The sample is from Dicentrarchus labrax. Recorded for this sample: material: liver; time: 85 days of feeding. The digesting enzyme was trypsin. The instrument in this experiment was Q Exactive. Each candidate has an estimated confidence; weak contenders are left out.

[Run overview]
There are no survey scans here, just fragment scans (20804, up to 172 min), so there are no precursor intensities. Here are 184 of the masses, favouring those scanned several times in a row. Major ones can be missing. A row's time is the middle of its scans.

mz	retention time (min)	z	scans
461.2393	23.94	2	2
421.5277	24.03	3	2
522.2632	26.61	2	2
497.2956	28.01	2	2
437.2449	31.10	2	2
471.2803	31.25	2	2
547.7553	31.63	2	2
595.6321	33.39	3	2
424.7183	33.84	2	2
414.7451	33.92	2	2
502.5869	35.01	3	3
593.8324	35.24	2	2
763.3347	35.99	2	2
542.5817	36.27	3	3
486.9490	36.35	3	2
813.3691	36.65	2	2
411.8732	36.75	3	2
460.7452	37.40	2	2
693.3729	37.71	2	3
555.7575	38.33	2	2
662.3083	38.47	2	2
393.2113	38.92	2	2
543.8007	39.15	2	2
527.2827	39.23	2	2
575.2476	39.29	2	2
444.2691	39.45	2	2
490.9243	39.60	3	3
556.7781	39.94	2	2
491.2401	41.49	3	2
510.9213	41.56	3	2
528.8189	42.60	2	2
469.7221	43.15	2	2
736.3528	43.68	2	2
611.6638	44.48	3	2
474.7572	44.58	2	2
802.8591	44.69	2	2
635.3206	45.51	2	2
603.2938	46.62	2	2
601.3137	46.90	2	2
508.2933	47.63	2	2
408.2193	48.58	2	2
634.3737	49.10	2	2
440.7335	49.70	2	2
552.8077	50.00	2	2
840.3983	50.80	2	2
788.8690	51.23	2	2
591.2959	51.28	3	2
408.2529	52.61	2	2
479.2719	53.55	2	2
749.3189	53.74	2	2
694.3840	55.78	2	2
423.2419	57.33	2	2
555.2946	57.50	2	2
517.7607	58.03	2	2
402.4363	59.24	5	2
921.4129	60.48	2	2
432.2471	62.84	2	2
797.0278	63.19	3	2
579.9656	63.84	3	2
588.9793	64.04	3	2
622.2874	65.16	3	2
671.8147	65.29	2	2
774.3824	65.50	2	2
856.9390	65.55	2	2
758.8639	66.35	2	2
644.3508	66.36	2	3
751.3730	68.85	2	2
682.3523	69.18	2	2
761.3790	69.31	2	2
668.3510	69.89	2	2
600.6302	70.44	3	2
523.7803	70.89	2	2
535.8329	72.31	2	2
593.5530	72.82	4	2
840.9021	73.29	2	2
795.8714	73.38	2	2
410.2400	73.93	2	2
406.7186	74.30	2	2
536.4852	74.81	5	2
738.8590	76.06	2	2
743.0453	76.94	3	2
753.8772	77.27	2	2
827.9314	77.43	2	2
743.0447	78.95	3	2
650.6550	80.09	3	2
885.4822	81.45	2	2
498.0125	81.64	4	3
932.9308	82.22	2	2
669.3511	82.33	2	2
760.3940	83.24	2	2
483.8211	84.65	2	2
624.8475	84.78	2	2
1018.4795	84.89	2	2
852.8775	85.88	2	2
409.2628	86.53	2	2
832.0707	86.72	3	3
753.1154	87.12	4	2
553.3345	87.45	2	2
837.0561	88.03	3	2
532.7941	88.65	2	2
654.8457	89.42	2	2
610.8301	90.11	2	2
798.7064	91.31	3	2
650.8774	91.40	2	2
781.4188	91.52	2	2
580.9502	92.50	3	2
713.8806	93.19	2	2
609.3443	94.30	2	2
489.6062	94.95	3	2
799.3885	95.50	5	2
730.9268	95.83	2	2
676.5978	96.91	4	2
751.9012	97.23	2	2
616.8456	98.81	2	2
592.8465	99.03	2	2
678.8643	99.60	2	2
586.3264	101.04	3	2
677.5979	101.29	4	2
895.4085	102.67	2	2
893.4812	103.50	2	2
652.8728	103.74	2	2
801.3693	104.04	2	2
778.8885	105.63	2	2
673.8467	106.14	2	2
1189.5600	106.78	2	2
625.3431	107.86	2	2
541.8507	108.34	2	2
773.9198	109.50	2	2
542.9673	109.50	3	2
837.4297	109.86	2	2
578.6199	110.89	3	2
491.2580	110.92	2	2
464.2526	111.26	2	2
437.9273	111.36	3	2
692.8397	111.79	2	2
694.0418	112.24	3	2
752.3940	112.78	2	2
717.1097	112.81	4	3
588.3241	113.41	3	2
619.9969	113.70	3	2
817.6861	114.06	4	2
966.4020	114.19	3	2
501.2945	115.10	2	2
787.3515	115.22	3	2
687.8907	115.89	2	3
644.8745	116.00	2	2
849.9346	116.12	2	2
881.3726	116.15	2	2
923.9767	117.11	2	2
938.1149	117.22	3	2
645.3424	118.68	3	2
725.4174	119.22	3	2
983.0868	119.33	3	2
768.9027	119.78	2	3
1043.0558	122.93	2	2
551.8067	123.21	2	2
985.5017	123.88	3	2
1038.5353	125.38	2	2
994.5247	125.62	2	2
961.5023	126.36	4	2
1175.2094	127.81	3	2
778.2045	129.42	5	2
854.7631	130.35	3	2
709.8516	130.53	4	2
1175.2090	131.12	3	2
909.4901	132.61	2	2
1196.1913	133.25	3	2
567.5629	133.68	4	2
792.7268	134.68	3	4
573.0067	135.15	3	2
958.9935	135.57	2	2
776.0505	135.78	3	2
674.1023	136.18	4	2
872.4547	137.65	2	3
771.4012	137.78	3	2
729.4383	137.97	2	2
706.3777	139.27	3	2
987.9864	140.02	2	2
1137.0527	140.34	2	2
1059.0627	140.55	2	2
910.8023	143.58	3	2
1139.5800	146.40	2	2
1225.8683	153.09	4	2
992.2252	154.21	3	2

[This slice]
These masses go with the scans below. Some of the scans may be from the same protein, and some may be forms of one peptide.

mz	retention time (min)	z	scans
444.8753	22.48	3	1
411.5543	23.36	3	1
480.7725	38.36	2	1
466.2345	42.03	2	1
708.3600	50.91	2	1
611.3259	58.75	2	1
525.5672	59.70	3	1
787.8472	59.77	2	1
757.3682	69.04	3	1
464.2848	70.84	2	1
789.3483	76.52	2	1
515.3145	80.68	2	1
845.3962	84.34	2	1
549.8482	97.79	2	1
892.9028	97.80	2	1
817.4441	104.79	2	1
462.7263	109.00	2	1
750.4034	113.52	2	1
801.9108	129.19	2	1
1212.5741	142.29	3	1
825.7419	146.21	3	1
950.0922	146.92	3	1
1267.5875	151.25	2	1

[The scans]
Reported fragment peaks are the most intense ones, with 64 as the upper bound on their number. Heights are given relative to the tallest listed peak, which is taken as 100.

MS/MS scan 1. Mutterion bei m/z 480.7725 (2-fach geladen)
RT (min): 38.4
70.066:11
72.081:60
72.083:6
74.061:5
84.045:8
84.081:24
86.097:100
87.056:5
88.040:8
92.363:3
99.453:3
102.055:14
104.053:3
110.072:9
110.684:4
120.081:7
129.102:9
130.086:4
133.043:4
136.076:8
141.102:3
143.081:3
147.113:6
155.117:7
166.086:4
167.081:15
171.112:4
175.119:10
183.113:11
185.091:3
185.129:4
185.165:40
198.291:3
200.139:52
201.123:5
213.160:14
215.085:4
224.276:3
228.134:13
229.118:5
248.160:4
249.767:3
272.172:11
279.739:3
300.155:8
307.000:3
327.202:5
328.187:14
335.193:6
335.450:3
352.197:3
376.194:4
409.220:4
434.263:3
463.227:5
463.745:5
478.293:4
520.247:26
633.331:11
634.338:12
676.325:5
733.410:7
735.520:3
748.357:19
Assigned peaks:
y(1) +K	147.11
y(2) +T	248.16
y(3) +S	335.19
y(4) +V	434.26
y(6) +AE	634.34
y(7) +V	733.41
b(2) +NL	228.13
b(3) +V	327.20
y(1)-H2O	129.10
y(1)-NH3	130.09
a(1)	87.06
a(2)	200.14
internal-VA	171.11
internal-EV-CO	201.12
internal-EV	229.12
internal-VAE	300.16
immonium V	72.08
immonium T	74.06
immonium E-H2O	84.05
immonium K-NH3	84.08
immonium L/I	86.10
immonium E	102.06
Sequence: NLVAEVSTK
Probability correct: 0.99
Source protein: Carbamoyl-phosphate synthase [ammonia], mitochondrial (cps1, A0A8C4GJF9)
Likely interfering peptide: VLDLGSGSGR (2+), giving y(1) 175.12, b(2) 213.16, b(3) 328.19, y(4) 376.19, y(5) 463.23, y(6) 520.25, y(7) 633.33, y(8) 748.36

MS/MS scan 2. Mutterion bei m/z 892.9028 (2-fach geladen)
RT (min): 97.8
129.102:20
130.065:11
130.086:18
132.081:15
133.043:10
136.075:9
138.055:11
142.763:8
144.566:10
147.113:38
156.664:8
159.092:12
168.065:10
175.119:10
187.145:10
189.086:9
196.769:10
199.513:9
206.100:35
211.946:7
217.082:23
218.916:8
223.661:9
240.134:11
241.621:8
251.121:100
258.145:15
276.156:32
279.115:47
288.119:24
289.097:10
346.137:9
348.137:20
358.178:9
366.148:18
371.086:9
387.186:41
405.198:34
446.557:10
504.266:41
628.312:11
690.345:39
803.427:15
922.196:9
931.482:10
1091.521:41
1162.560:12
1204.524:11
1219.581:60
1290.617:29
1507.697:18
Assigned peaks:
y(1) +K	147.11
y(2) +E	276.16
y(3) +E	405.20
y(4) +V	504.27
y(5) +W	690.35
y(6) +L	803.43
y(7) +Q	931.48
y(8) +C(cam)	1091.52
y(9) +A	1162.56
y(10) +G	1219.58
y(11) +A	1290.62
b(2) +MF	279.12
b(3) +S	366.15
y(1)-H2O	129.10
y(1)-NH3	130.09
y(2)-H2O	258.15
y(3)-H2O	387.19
b(3)-H2O	348.14
a(2)	251.12
internal-SE-CO	189.09
internal-SE	217.08
internal-SEA	288.12
internal-C(cam)Q	289.10
immonium C(cam)	133.04
immonium W	159.09
Sequence: MFSEAGAC(cam)QLWVEEK
Probability correct: 0.99
Source protein: Spectrin beta chain (sptbn2, A0A8C4DBY1)

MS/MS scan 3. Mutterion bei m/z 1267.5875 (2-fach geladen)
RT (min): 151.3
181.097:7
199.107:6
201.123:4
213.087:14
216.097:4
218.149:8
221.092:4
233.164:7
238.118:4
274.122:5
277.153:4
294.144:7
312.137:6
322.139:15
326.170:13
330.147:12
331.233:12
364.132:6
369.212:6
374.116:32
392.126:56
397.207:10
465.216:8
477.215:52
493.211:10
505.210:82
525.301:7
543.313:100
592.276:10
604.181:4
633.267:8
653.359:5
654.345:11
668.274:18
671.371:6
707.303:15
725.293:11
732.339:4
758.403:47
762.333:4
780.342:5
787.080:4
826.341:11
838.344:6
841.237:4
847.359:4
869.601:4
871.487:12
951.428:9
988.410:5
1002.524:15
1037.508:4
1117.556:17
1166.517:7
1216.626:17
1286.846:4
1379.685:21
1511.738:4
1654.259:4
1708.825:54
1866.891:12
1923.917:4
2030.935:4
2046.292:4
Assigned peaks:
y(2) +AK	218.15
y(3) +L	331.23
y(5) +PD	543.31
y(6) +Q	671.37
y(7) +S	758.40
y(8) +I	871.49
y(9) +M	1002.52
y(10) +D	1117.56
y(11) +V	1216.63
y(12) +Y	1379.69
y(15) +PTM	1708.83
y(17) +GT	1866.89
b(3) +C(pyrocam)TF	392.13
b(4) +I	505.21
b(5) +Y	668.27
b(6) +G	725.29
b(7) +T	826.34
y(2)-NH3	201.12
y(5)-H2O	525.30
y(6)-H2O	653.36
y(6)-NH3	654.35
b(3)-H2O	374.12
a(3)	364.13
a(4)	477.22
internal-TP-H2O	181.10
internal-TP	199.11
internal-PD	213.09
internal-SQ	216.10
internal-YG	221.09
internal-IY	277.15
internal-PTM-H2O	312.14
internal-YGT	322.14
internal-PDL	326.17
internal-PTM	330.15
internal-PDLA	397.21
internal-PTMY	493.21
internal-PTMYV	592.28
internal-PTMYVD	707.30
Sequence: C(pyrocam)TFIYGTPTMYVDMISQPDLAK
Probability correct: 0.70
Other candidates: another sequence or form, 0.30
Source protein: Medium-chain acyl-CoA ligase ACSF2, mitochondrial (acsf2, A0A8C4DFY0), if the peptide is right

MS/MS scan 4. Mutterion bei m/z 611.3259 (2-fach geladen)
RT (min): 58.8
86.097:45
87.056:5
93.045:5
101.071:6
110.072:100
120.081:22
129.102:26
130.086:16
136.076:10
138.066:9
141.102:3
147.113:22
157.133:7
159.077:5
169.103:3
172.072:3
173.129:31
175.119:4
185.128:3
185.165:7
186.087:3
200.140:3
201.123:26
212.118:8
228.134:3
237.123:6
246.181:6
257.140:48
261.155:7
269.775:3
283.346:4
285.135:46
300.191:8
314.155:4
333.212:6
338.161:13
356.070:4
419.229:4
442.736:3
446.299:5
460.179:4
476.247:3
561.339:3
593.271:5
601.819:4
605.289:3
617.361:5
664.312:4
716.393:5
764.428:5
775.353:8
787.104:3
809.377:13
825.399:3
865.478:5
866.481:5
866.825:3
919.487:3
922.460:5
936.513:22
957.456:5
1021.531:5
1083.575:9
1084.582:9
Assigned peaks:
y(1) +K	147.11
y(2) +N	261.16
y(4) +SA	419.23
y(5) +G	476.25
y(6) +E	605.29
y(8) +GF	809.38
y(9) +I	922.46
y(10) +V	1021.53
b(2) +TV	201.12
b(3) +V	300.19
b(6) +IGF	617.36
y(1)-H2O	129.10
y(1)-NH3	130.09
a(2)	173.13
immonium L/I	86.10
immonium N	87.06
immonium F	120.08
Sequence: TVVIGFEGSANK
Probability correct: 0.99
Source protein: N(6)-L-threonylcarbamoyladenine synthase (A0A8P4GKG4)

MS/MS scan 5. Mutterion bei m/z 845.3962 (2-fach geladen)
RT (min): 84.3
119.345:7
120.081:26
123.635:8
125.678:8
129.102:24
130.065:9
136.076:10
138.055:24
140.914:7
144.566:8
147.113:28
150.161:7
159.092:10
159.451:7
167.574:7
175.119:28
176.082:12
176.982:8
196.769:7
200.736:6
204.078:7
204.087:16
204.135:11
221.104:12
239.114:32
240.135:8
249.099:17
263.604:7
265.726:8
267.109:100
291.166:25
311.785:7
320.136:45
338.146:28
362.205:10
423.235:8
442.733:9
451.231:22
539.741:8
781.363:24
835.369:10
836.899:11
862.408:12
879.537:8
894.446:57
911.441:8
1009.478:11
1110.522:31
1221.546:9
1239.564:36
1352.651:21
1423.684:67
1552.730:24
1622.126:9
Assigned peaks:
y(1) +R	175.12
y(6)	781.36
y(7) +I	894.45
y(8) +D	1009.48
y(9) +T	1110.52
y(10) +E	1239.56
y(11) +I	1352.65
y(12) +A	1423.68
y(13) +E	1552.73
b(2) +HE	267.11
b(3) +A	338.15
b(4) +I	451.23
y(10)-H2O	1221.55
b(2)-H2O	249.10
b(3)-H2O	320.14
a(2)	239.11
a(4)	423.24
immonium Y	136.08
immonium W	159.09
Sequence: HEAIETDIGAYWER
Probability correct: 0.99
Source protein: Spectrin beta chain (sptbn2, A0A8C4DBY1)

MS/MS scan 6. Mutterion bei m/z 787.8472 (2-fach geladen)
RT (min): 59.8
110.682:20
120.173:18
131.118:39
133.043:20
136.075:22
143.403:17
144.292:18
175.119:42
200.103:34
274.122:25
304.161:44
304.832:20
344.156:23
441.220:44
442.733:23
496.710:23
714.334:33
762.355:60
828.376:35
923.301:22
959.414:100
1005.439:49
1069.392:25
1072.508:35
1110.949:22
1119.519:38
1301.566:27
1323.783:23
Assigned peaks:
y(1) +R	175.12
y(2) +E	304.16
y(3) +H	441.22
y(5) +C(cam)L	714.33
y(6) +N	828.38
y(7) +M	959.41
y(8) +L	1072.51
y(10) +ND	1301.57
b(2) +LC(cam)	274.12
immonium C(cam)	133.04
Sequence: LC(cam)NDLMNC(cam)LHER
Probability correct: 0.99
Source protein: Protein kinase C and casein kinase substrate in neurons 2 (pacsin2, A0A8C4ISG3)

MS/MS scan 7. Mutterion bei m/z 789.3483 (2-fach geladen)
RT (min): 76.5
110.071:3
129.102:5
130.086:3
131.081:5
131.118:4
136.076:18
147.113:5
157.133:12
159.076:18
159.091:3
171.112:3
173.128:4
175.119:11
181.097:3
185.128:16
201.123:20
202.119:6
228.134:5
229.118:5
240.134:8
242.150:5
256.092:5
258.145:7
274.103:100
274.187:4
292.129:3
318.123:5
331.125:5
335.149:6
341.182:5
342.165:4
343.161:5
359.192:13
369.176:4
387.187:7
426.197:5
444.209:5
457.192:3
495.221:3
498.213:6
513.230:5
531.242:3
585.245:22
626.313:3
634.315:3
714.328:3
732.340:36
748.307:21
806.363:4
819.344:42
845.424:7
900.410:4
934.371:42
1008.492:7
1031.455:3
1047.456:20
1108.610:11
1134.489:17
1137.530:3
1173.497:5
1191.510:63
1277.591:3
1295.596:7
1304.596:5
Assigned peaks:
y(1) +R	175.12
y(2) +C(cam)	335.15
y(3) +Y	498.21
y(4) +S	585.25
y(5) +Y	748.31
y(6) +A	819.34
y(7) +D	934.37
y(8) +L	1047.46
y(9) +S	1134.49
y(10) +G	1191.51
y(11) +I	1304.60
b(2) +TG	159.08
b(3) +D	274.10
b(4) +I	387.19
b(5) +G	444.21
b(6) +S	531.24
y(2)-NH3	318.12
y(10)-H2O	1173.50
b(3)-H2O	256.09
b(4)-H2O	369.18
b(5)-H2O	426.20
b(6)-H2O	513.23
b(7)-H2O	626.31
a(2)	131.08
a(4)	359.19
internal-IG	171.11
internal-SL-CO	173.13
internal-SL	201.12
internal-DI	229.12
internal-IGS-H2O	240.13
internal-IGS	258.15
internal-GDIG	343.16
immonium Y	136.08
Sequence: TGDIGSLDAYSYC(cam)R
Probability correct: 0.99
Source protein: Medium-chain acyl-CoA ligase ACSF2, mitochondrial (acsf2, A0A8C4DFY0)

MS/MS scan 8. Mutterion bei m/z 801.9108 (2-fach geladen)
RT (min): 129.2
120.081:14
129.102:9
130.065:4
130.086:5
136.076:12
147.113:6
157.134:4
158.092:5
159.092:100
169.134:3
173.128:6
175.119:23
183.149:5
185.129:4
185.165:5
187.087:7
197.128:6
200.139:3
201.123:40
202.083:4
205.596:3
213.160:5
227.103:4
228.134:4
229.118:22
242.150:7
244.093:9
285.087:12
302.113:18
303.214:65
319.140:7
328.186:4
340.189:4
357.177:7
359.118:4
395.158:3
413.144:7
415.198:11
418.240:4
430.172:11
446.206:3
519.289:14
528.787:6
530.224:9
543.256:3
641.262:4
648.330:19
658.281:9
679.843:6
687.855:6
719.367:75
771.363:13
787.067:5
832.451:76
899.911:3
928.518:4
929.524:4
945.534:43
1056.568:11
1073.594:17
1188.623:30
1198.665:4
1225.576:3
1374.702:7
Assigned peaks:
y(1) +R	175.12
y(2) +K	303.21
y(3) +D	418.24
y(4) +T	519.29
y(5) +E	648.33
y(6) +A	719.37
y(7) +I	832.45
y(8) +L	945.53
y(9) +Q	1073.59
y(10) +D	1188.62
y(11) +W	1374.70
y(11)(2+)	687.86
b(2) +DL	229.12
b(3) +W	415.20
b(4) +D	530.22
b(5) +Q	658.28
b(6) +L	771.36
y(1)-NH3	158.09
y(9)-NH3	1056.57
y(9)-NH3(2+)	528.79
b(5)-NH3	641.26
a(2)	201.12
internal-IA-CO	157.13
internal-IA	185.13
internal-QL	242.15
internal-DQ	244.09
internal-WD	302.11
internal-DQL	357.18
internal-WDQ	430.17
internal-LWDQ	543.26
immonium W	159.09
Sequence: DLWDQLIAETDKR
Probability correct: 0.99
Source protein: Spectrin beta chain (sptbn2, A0A8C4DBY1)

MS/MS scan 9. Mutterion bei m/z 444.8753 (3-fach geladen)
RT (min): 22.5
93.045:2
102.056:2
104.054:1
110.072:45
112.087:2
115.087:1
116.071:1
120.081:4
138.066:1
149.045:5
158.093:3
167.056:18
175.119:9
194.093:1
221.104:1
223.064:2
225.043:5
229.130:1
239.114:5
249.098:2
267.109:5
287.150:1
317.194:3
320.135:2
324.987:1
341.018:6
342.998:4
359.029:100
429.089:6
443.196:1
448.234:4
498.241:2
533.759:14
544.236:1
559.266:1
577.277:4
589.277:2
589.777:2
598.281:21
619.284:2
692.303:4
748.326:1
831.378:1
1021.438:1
Assigned peaks:
y(1) +R	175.12
y(3) +AA	317.19
y(4) +M	448.23
y(5) +E	577.28
y(6) +D	692.30
y(8)(2+) +FR	498.24
y(9)(2+) +A	533.76
y(10)(2+) +E	598.28
b(2) +HE	267.11
b(7)(2+)	443.20
b(9)(2+) +MA	544.24
y(1)-NH3	158.09
y(2)-NH3	229.13
y(5)-H2O	559.27
y(7)-NH3	831.38
y(10)-H2O(2+)	589.28
b(2)-H2O	249.10
b(3)-H2O	320.14
a(2)	239.11
immonium E	102.06
immonium M	104.05
immonium H	110.07
immonium R-NH3	112.09
immonium F	120.08
y(10)-H2O(2+) iso1	589.78
Sequence: HEAFRDEMAAR
Probability correct: 0.99
Source protein: Spectrin beta chain (sptbn2, A0A8C4DBY1)

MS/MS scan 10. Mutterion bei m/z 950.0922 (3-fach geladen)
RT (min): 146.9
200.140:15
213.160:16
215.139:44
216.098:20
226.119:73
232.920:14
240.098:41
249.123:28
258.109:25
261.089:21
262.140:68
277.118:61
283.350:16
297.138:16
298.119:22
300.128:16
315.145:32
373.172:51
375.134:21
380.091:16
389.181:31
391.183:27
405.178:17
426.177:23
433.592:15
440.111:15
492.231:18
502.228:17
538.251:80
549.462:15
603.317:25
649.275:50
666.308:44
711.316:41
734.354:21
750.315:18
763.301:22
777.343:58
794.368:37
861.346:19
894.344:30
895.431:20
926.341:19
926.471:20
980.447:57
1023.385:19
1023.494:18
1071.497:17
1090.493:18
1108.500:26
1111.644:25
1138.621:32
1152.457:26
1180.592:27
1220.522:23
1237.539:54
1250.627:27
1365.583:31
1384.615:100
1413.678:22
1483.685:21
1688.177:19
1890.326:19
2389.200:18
Assigned peaks:
y(2) +DK	262.14
y(3) +E	391.18
y(4) +F	538.25
y(5) +Q	666.31
y(6) +Q	794.37
y(7) +W	980.45
y(10) +FEQ	1384.62
y(11) +V	1483.69
b(2) +LT	215.14
b(5) +PQY	603.32
b(6) +M	734.35
b(11)	1365.58
y(3)-H2O	373.17
y(6)-NH3	777.34
y(8)-H2O	1090.49
y(9)-NH3	1220.52
internal-PQ	226.12
internal-EQ-H2O	240.10
internal-FE-CO	249.12
internal-EQ	258.11
internal-ME	261.09
internal-FE	277.12
internal-QW	315.15
internal-MEN	375.13
internal-PQY	389.18
internal-FEQ	405.18
Sequence: LTPQYMENMEQVFEQWQQFEDK
Probability correct: 0.99
Source protein: Protein kinase C and casein kinase substrate in neurons 2 (pacsin2, A0A8C4ISG3)

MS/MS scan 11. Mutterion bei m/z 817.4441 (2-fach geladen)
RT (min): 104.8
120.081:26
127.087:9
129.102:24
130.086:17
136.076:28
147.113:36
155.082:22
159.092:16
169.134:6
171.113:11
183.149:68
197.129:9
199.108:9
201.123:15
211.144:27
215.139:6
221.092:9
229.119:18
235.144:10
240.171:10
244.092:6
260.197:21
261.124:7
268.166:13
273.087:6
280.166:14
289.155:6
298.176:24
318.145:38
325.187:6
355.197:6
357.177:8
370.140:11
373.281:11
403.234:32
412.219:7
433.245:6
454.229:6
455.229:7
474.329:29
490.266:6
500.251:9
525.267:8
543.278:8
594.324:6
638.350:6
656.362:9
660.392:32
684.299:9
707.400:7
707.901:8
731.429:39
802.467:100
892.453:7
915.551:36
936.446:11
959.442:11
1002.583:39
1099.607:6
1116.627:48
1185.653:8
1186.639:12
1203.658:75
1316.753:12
Assigned peaks:
y(1) +K	147.11
y(2) +I	260.20
y(3) +L	373.28
y(4) +T	474.33
y(6) +GE	660.39
y(7) +A	731.43
y(8) +A	802.47
y(9) +I	915.55
y(10) +S	1002.58
y(11) +N	1116.63
y(12) +S	1203.66
y(13) +L	1316.75
y(14)(2+) +P	707.40
b(2) +YG	221.09
b(3) +P	318.15
y(1)-H2O	129.10
y(1)-NH3	130.09
y(11)-NH3	1099.61
y(12)-H2O	1185.65
y(12)-NH3	1186.64
b(5)-H2O	500.25
internal-GP-CO	127.09
internal-GP	155.08
internal-PL-CO	183.15
internal-TL-H2O	197.13
internal-LS	201.12
internal-PL	211.14
internal-TL	215.14
internal-GPL	268.17
internal-PLS-H2O	280.17
internal-PLS	298.18
internal-GPLS	355.20
internal-PLSN	412.22
immonium Y	136.08
y(14)(2+) iso1	707.90
Sequence: YGPLSNSIAAGETLIK
Probability correct: 0.99
Source protein: Spectrin beta chain (sptbn2, A0A8C4DBY1)

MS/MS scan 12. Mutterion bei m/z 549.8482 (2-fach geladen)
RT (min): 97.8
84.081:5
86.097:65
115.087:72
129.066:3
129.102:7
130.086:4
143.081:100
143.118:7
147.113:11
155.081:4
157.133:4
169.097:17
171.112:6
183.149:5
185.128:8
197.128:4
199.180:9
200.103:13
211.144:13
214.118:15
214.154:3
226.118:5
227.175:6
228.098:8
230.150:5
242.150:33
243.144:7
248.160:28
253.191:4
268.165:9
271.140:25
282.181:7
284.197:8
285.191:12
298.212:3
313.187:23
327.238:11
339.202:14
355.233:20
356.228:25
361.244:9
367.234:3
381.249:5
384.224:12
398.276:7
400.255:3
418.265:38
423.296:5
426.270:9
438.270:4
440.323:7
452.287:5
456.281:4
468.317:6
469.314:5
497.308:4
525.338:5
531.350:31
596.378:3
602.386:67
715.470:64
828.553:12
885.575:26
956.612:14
Assigned peaks:
y(1) +K	147.11
y(2) +T	248.16
y(3) +L	361.24
y(4) +G	418.27
y(5) +L	531.35
y(6) +A	602.39
y(7) +L	715.47
y(8) +L	828.55
y(9) +G	885.58
y(10) +A	956.61
b(2) +AA	143.08
b(3) +A	214.12
b(4) +G	271.14
b(5) +L	384.22
b(6) +L	497.31
y(1)-H2O	129.10
y(1)-NH3	130.09
y(2)-H2O	230.15
y(4)-H2O	400.26
a(2)	115.09
a(4)	243.14
a(5)	356.23
a(6)	469.31
internal-AG	129.07
internal-GL-CO	143.12
internal-LA-CO	157.13
internal-GL	171.11
internal-LA	185.13
internal-LL-CO	199.18
internal-AAG	200.10
internal-LL	227.18
internal-AGL	242.15
internal-GLL	284.20
internal-LLA	298.21
internal-AAGL	313.19
internal-AGLL	355.23
immonium K-NH3	84.08
immonium L/I	86.10
Sequence: AAAGLLALGLTK
Probability correct: 0.99
Source protein: Medium-chain acyl-CoA ligase ACSF2, mitochondrial (acsf2, A0A8C4DFY0)

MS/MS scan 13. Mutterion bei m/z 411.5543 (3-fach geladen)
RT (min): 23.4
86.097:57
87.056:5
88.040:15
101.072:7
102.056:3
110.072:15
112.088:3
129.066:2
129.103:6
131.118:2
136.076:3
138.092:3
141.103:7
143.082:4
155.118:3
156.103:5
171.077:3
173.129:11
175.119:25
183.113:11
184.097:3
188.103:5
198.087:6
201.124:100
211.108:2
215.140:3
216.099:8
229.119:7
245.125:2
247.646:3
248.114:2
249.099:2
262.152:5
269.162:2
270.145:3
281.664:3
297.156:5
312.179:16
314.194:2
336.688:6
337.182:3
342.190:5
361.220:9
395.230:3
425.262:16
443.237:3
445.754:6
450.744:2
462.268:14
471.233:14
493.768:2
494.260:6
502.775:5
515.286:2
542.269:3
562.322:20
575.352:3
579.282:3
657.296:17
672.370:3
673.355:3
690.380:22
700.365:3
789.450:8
Assigned peaks:
y(1) +R	175.12
y(2) +H	312.18
y(3) +L	425.26
y(4) +H	562.32
y(4)(2+)	281.66
y(5) +Q	690.38
y(6) +V	789.45
y(6)(2+)	395.23
y(7)(2+) +T	445.75
y(8)(2+) +N	502.78
b(2) +DL	229.12
y(5)-NH3	673.36
y(5)-NH3(2+)	337.18
y(8)-H2O(2+)	493.77
y(8)-NH3(2+)	494.26
b(2)-H2O	211.11
a(1)	88.04
a(2)	201.12
internal-NT-CO	188.10
internal-NT-H2O	198.09
internal-NT	216.10
immonium L/I	86.10
immonium N	87.06
immonium Q	101.07
immonium H	110.07
immonium R-NH3	112.09
Sequence: DLNTVQHLHR
Probability correct: 0.99
Source protein: Spectrin beta chain (sptbn2, A0A8C4DBY1)

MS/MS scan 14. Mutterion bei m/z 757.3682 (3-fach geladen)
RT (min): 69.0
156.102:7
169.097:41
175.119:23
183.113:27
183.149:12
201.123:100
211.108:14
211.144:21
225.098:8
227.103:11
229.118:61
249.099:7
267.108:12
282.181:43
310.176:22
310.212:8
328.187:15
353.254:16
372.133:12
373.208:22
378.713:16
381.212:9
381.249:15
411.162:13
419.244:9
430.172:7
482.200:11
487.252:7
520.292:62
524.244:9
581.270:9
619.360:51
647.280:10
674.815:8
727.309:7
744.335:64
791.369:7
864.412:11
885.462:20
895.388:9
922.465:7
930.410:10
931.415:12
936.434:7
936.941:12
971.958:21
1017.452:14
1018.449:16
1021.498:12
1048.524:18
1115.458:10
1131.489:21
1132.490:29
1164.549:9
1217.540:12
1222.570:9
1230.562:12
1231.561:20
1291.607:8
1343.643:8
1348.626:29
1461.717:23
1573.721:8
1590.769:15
Assigned peaks:
y(1) +R	175.12
y(3) +ML	419.24
y(4) +T	520.29
y(5) +V	619.36
y(6)(2+) +H	378.71
y(7) +E	885.46
y(8) +Y	1048.52
y(10) +QD	1291.61
y(11) +G	1348.63
y(11)(2+)	674.82
y(12) +L	1461.72
y(13) +E	1590.77
y(14)(2+) +H	864.41
y(16)(2+) +GS	936.43
y(17)(2+) +A	971.96
y(18)(2+) +V	1021.50
b(2) +EV	229.12
b(3) +V	328.19
b(9)	922.47
b(12) +GQD	1222.57
y(13)-NH3	1573.72
b(2)-H2O	211.11
b(3)-H2O	310.18
b(4)-H2O	381.21
b(8)-H2O	791.37
a(2)	201.12
internal-SH	225.10
internal-HE-H2O	249.10
internal-HE	267.11
internal-GSHE	411.16
internal-YEH	430.17
y(16)(2+) iso1	936.94
Sequence: EVVAGSHELGQDYEHVTMLR
Probability correct: 0.99
Source protein: Spectrin beta chain (sptbn2, A0A8C4DBY1)
Likely interfering peptide: APLVNSWPC(cam)NPEK (2+), giving b(2) 169.10, b(3) 282.18, y(3) 373.21, b(4) 381.25, y(4) 487.25, y(5) 647.28, y(6) 744.34, y(7) 930.41, y(8) 1017.45, y(9) 1131.49, y(10) 1230.56, y(11) 1343.64

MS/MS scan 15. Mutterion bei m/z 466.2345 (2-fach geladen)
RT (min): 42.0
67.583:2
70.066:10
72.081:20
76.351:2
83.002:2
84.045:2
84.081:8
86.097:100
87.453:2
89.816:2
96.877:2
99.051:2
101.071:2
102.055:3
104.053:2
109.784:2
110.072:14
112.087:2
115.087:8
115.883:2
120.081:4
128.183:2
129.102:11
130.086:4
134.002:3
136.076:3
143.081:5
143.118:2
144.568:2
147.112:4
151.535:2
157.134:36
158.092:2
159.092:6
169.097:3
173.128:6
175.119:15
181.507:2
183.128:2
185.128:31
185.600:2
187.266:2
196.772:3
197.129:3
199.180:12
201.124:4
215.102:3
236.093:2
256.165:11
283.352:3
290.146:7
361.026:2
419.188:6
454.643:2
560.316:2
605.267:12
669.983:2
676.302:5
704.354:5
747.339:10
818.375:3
Assigned peaks:
y(1) +R	175.12
y(2) +D	290.15
y(3) +E	419.19
y(4) +W	605.27
y(5) +A	676.30
y(6) +A	747.34
y(7) +A	818.38
b(2) +LA	185.13
b(3) +A	256.17
y(1)-NH3	158.09
a(2)	157.13
internal-AA-CO	115.09
internal-AA	143.08
immonium E-H2O	84.05
immonium L/I	86.10
immonium E	102.06
immonium R-NH3	112.09
immonium W	159.09
Sequence: LAAAWEDR
Probability correct: 0.99
Source protein: Spectrin beta chain (sptbn2, A0A8C4DBY1)

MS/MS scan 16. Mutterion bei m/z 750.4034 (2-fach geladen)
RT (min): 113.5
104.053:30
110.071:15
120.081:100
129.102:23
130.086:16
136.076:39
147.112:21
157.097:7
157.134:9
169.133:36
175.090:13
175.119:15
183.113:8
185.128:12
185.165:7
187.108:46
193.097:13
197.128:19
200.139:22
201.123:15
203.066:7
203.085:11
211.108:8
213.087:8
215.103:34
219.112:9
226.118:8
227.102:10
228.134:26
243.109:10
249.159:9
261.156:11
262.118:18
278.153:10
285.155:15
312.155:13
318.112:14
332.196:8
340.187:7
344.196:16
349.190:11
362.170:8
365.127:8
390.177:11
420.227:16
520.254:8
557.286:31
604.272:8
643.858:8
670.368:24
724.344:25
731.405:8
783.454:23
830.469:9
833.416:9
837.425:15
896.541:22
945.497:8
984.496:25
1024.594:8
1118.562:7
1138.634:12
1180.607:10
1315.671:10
Assigned peaks:
y(1) +K	147.11
y(2) +M	278.15
y(3) +A	349.19
y(4) +A	420.23
y(5) +H	557.29
y(6) +I	670.37
y(7) +L	783.45
y(8) +L	896.54
y(9) +Q	1024.59
y(10) +N	1138.63
b(2) +DV	215.10
b(3) +F	362.17
b(5) +NQ	604.27
y(1)-H2O	129.10
y(1)-NH3	130.09
a(2)	187.11
internal-AM-CO	175.09
internal-AM	203.09
internal-NQ	243.11
internal-FN	262.12
internal-FNQ	390.18
immonium M	104.05
immonium H	110.07
immonium F	120.08
Sequence: DVFNQLLIHAAMK
Probability correct: 0.99
Source protein: Tetratricopeptide repeat protein 38 (ttc38, A0A8P4K8A1)

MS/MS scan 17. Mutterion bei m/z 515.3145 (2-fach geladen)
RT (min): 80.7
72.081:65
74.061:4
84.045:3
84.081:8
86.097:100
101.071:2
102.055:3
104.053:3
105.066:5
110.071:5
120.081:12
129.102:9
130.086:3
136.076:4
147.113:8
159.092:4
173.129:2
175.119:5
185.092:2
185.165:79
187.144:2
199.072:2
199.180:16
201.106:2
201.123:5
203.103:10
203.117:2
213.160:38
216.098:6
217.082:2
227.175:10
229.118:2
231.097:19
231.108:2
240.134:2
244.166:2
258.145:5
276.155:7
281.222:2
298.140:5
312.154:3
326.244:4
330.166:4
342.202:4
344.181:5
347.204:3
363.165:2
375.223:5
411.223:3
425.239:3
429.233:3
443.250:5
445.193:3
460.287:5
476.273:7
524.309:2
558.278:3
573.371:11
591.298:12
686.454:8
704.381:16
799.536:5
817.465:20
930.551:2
Assigned peaks:
y(1) +K	147.11
y(2) +E	276.16
y(3) +V	375.22
y(4) +T	476.27
y(5) +D	591.30
y(6) +L	704.38
y(7) +L	817.47
y(8) +L	930.55
b(2) +VL	213.16
b(3) +L	326.24
y(1)-H2O	129.10
y(1)-NH3	130.09
y(2)-H2O	258.15
y(6)-NH3(2+)	344.18
a(2)	185.17
internal-TV-CO	173.13
internal-DT-H2O	199.07
internal-LL-CO	199.18
internal-TV	201.12
internal-DT	217.08
internal-LL	227.18
internal-LD	229.12
internal-LDT-H2O	312.15
internal-LDT	330.17
internal-LLD	342.20
internal-LDTV	429.23
internal-LLDT	443.25
internal-DTVE	445.19
immonium V	72.08
immonium T	74.06
immonium E-H2O	84.05
immonium K-NH3	84.08
immonium L/I	86.10
immonium E	102.06
Sequence: VLLLDTVEK
Probability correct: 0.99
Source protein: Spectrin beta chain (sptbn2, A0A8C4DBY1)

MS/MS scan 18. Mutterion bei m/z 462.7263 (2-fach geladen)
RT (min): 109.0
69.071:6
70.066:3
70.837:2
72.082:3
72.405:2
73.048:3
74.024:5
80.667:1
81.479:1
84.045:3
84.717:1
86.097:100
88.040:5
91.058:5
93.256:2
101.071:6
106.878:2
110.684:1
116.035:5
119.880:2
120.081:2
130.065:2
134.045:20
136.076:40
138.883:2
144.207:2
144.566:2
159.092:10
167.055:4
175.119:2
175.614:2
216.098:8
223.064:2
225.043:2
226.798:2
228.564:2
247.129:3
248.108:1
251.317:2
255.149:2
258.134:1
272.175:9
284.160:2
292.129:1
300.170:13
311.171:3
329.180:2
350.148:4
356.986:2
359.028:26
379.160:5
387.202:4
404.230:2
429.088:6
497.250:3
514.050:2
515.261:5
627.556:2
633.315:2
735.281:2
Assigned peaks:
y(1) +D	134.05
y(2) +I	247.13
b(2) +WL	300.17
b(3) +S	387.20
b(4) +Q	515.26
y(1)-H2O	116.04
b(4)-H2O	497.25
a(2)	272.18
internal-SQ	216.10
internal-QY	292.13
internal-LSQ-H2O	311.17
internal-LSQ	329.18
internal-SQY	379.16
immonium Q-NH3	84.05
immonium L/I	86.10
immonium D	88.04
immonium Q	101.07
immonium Y	136.08
immonium W	159.09
Sequence: WLSQYID
Probability correct: 0.98
Source protein: small monomeric GTPase (sar1b, A0A8P4GLV9)

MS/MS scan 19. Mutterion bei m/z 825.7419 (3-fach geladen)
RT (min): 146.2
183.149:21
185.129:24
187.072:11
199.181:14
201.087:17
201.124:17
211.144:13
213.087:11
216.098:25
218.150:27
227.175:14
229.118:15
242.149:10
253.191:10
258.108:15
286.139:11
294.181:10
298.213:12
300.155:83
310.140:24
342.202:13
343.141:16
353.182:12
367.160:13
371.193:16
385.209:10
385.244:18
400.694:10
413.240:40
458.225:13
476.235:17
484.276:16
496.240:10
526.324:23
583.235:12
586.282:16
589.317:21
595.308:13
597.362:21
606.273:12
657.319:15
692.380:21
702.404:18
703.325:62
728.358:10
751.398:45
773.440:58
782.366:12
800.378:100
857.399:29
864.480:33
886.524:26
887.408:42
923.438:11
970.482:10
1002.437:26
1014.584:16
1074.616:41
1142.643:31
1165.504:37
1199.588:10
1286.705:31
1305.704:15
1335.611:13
Assigned peaks:
y(2) +AK	218.15
y(6)	606.27
y(7) +P	703.33
y(8) +P	800.38
y(8)(2+)	400.69
y(9) +S	887.41
y(10) +D	1002.44
y(11) +Y	1165.50
y(13) +GL	1335.61
y(15)(2+) +VE	782.37
b(2) +AD	187.07
b(3) +L	300.16
b(4) +L	413.24
b(5) +I	526.32
b(6) +A	597.36
y(2)-NH3	201.12
a(4)	385.24
internal-VEG	286.14
internal-LIA	298.21
internal-DLL	342.20
internal-PPGT	353.18
internal-PPGTDD	583.24
Sequence: ADLLIALSDVEGLYDSPPGTDDAK
Probability correct: 0.99
Source protein: Delta-1-pyrroline-5-carboxylate synthase (LOC127350395, A0A8C4I922)

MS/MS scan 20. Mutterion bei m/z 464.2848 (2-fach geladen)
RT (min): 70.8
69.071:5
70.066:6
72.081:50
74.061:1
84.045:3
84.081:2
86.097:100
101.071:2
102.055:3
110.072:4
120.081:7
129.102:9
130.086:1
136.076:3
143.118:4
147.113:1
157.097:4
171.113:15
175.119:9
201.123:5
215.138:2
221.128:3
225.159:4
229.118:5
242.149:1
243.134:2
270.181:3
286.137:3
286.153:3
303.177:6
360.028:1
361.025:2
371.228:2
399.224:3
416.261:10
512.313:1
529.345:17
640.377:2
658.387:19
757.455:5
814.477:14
Assigned peaks:
y(1) +R	175.12
y(2) +Q	303.18
y(3) +L	416.26
y(4) +L	529.35
y(5) +E	658.39
y(6) +V	757.46
y(7) +G	814.48
b(2) +IG	171.11
b(3) +V	270.18
b(4) +E	399.22
b(5) +L	512.31
y(2)-NH3	286.15
y(5)-H2O	640.38
a(2)	143.12
a(4)	371.23
internal-GV-CO	129.10
internal-GV	157.10
internal-VE-CO	201.12
internal-EL-CO	215.14
internal-VE	229.12
internal-LQ	242.15
internal-EL	243.13
immonium V	72.08
immonium E-H2O	84.05
immonium L/I	86.10
immonium Q	101.07
immonium E	102.06
Sequence: IGVELLQR
Probability correct: 0.99
Source protein: Eukaryotic translation initiation factor 3 subunit F (EIF3F, A0A8C4EMY2)

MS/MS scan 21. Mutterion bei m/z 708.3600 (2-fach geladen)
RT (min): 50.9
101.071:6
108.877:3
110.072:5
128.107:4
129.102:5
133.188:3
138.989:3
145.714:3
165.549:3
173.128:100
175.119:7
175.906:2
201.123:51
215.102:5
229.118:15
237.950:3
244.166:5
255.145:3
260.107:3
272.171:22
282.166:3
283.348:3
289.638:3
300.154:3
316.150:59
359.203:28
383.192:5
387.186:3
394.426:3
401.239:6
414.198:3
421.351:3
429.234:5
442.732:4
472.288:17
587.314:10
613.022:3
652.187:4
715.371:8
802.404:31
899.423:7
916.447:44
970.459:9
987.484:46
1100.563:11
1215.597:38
Assigned peaks:
y(1) +R	175.12
y(2) +P	272.17
y(3) +S	359.20
y(4) +I	472.29
y(5) +D	587.31
y(6) +Q	715.37
y(7) +S	802.40
y(8) +N	916.45
y(9) +A	987.48
y(10) +L	1100.56
y(11) +D	1215.60
b(2) +TV	201.12
b(3) +D	316.15
b(4) +L	429.23
y(2)-NH3	255.15
y(8)-NH3	899.42
y(9)-NH3	970.46
a(2)	173.13
a(4)	401.24
internal-VD	215.10
internal-DL	229.12
internal-DLA	300.15
internal-DLAN	414.20
immonium Q	101.07
Sequence: TVDLANSQDISPR
Probability correct: 0.99
Source protein: Tetratricopeptide repeat protein 38 (ttc38, A0A8P4K8A1)

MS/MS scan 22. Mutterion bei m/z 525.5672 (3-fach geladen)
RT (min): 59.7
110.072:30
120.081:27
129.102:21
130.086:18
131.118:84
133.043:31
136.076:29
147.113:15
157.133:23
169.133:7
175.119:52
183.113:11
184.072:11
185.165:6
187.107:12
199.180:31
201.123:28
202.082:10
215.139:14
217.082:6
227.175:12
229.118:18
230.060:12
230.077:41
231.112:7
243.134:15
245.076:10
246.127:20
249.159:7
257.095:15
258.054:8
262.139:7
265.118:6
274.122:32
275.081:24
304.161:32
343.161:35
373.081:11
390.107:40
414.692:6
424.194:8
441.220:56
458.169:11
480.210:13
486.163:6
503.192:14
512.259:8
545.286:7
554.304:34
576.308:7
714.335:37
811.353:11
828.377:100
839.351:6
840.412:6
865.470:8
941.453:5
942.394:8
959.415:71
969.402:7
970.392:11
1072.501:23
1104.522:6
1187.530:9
The same neutral mass as scan 6, in a different charge state and at about the same time. Recurring here: that scan's b(2), y(1), y(2), y(3), y(5), y(6), y(7) and y(8).
Assigned peaks:
y(1) +R	175.12
y(2) +E	304.16
y(3) +H	441.22
y(4) +L	554.30
y(5) +C(cam)	714.34
y(6) +N	828.38
y(6)(2+)	414.69
y(7) +M	959.42
y(7)(2+)	480.21
y(8) +L	1072.50
y(9) +D	1187.53
b(2) +LC(cam)	274.12
b(4) +ND	503.19
y(3)-NH3	424.19
y(6)-NH3	811.35
y(7)-NH3	942.39
b(4)-NH3	486.16
a(2)	246.13
internal-DL-CO	201.12
internal-ND-CO	202.08
internal-DL	229.12
internal-ND	230.08
internal-C(cam)N	275.08
internal-NDL	343.16
internal-C(cam)ND	390.11
immonium H	110.07
immonium C(cam)	133.04
Sequence: LC(cam)NDLMNC(cam)LHER
Probability correct: 0.99
Source protein: Protein kinase C and casein kinase substrate in neurons 2 (pacsin2, A0A8C4ISG3)

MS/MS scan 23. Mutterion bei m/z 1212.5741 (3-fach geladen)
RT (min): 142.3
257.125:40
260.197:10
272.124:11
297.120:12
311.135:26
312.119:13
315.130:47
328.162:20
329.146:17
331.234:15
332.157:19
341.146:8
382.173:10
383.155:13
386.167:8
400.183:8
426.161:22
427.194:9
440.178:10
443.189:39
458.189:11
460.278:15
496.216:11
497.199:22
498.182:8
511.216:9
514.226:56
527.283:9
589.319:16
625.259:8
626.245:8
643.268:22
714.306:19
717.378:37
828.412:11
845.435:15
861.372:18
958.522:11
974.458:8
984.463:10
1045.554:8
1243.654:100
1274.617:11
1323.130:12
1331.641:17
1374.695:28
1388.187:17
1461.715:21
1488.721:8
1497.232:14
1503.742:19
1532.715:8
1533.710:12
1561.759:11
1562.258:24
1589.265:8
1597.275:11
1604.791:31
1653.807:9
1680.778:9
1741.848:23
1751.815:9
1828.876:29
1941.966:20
Assigned peaks:
y(2) +IK	260.20
y(3) +A	331.23
y(4) +E	460.28
y(5) +E	589.32
y(7) +GA	717.38
y(8) +Q	845.44
y(9) +L	958.52
y(10) +S	1045.55
y(12) +PT	1243.65
y(13) +M	1374.70
y(14) +E	1503.74
y(15) +T	1604.79
y(16) +H	1741.85
y(17) +S	1828.88
y(18) +L	1941.97
y(23)(2+)	1274.62
y(24)(2+) +N	1331.64
y(25)(2+) +L	1388.19
y(26)(2+) +F	1461.72
y(27)(2+) +A	1497.23
y(28)(2+) +E	1561.76
y(29)(2+) +A	1597.28
b(3) +DAQ	315.13
b(4) +Q	443.19
b(5) +A	514.23
b(6) +E	643.27
b(7) +A	714.31
b(8) +F	861.37
b(9) +L	974.46
y(8)-NH3	828.41
y(24)-NH3(2+)	1323.13
y(27)-NH3(2+)	1488.72
b(3)-H2O	297.12
b(4)-NH3	426.16
b(5)-H2O	496.22
b(5)-NH3	497.20
b(6)-H2O	625.26
b(6)-NH3	626.25
internal-QQ	257.13
internal-AEA	272.12
internal-QAE-H2O	311.14
internal-AQQ	328.16
internal-QAE	329.15
internal-QGAE	386.17
internal-QAEA	400.18
internal-PTSLQ	527.28
y(28)(2+) iso1	1562.26
Sequence: DAQQAEAFLNSQEYVLSHTEMPTSLQGAEEAIK
Probability correct: 0.99
Source protein: Spectrin beta chain (sptbn2, A0A8C4DBY1)

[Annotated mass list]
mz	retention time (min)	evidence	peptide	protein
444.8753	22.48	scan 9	HEAFRDEMAAR	sptbn2
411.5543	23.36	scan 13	DLNTVQHLHR	sptbn2
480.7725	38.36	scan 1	NLVAEVSTK	cps1
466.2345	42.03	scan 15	LAAAWEDR	sptbn2
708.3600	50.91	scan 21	TVDLANSQDISPR	ttc38
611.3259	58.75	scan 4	TVVIGFEGSANK	N(6)-L-threonylcarbamoyladenine synthase (A0A8P4GKG4)
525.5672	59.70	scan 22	LC(cam)NDLMNC(cam)LHER	pacsin2
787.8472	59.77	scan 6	LC(cam)NDLMNC(cam)LHER	pacsin2
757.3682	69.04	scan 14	EVVAGSHELGQDYEHVTMLR	sptbn2
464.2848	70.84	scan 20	IGVELLQR	EIF3F
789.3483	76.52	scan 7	TGDIGSLDAYSYC(cam)R	acsf2
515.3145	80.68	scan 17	VLLLDTVEK	sptbn2
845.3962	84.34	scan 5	HEAIETDIGAYWER	sptbn2
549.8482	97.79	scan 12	AAAGLLALGLTK	acsf2
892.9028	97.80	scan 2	MFSEAGAC(cam)QLWVEEK	sptbn2
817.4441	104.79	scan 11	YGPLSNSIAAGETLIK	sptbn2
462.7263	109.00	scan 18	WLSQYID	sar1b
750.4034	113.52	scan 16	DVFNQLLIHAAMK	ttc38
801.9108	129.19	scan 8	DLWDQLIAETDKR	sptbn2
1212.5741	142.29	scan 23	DAQQAEAFLNSQEYVLSHTEMPTSLQGAEEAIK	sptbn2
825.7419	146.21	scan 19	ADLLIALSDVEGLYDSPPGTDDAK	Delta-1-pyrroline-5-carboxylate synthase (A0A8C4I922)
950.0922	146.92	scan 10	LTPQYMENMEQVFEQWQQFEDK	pacsin2
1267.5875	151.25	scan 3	C(pyrocam)TFIYGTPTMYVDMISQPDLAK (uncertain)	acsf2, if the peptide is right

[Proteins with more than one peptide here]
- Scans 2, 5, 8, 9, 11, 13, 14, 15, 17 and 23: 10 peptides of Spectrin beta chain (sptbn2, A0A8C4DBY1). These scans cover residues 502-515, 718-744, 892-906, 1215-1247, 1609-1621, 1755-1774, 1872-1881, 1942-1950 and 2102-2109 of its 2388 residues.
- Scans 6, 10 and 22: 2 peptides of Protein kinase C and casein kinase substrate in neurons 2 (pacsin2, A0A8C4ISG3). These scans cover residues 36-47 and 217-238 of its 504 residues.
- Scans 7 and 12: 2 peptides of Medium-chain acyl-CoA ligase ACSF2, mitochondrial (acsf2, A0A8C4DFY0). These scans cover residues 80-91 and 456-469 of its 573 residues. Scan 3 may belong here too.
- Scans 16 and 21: 2 peptides of Tetratricopeptide repeat protein 38 (ttc38, A0A8P4K8A1). These scans cover residues 95-107 and 415-427 of its 466 residues.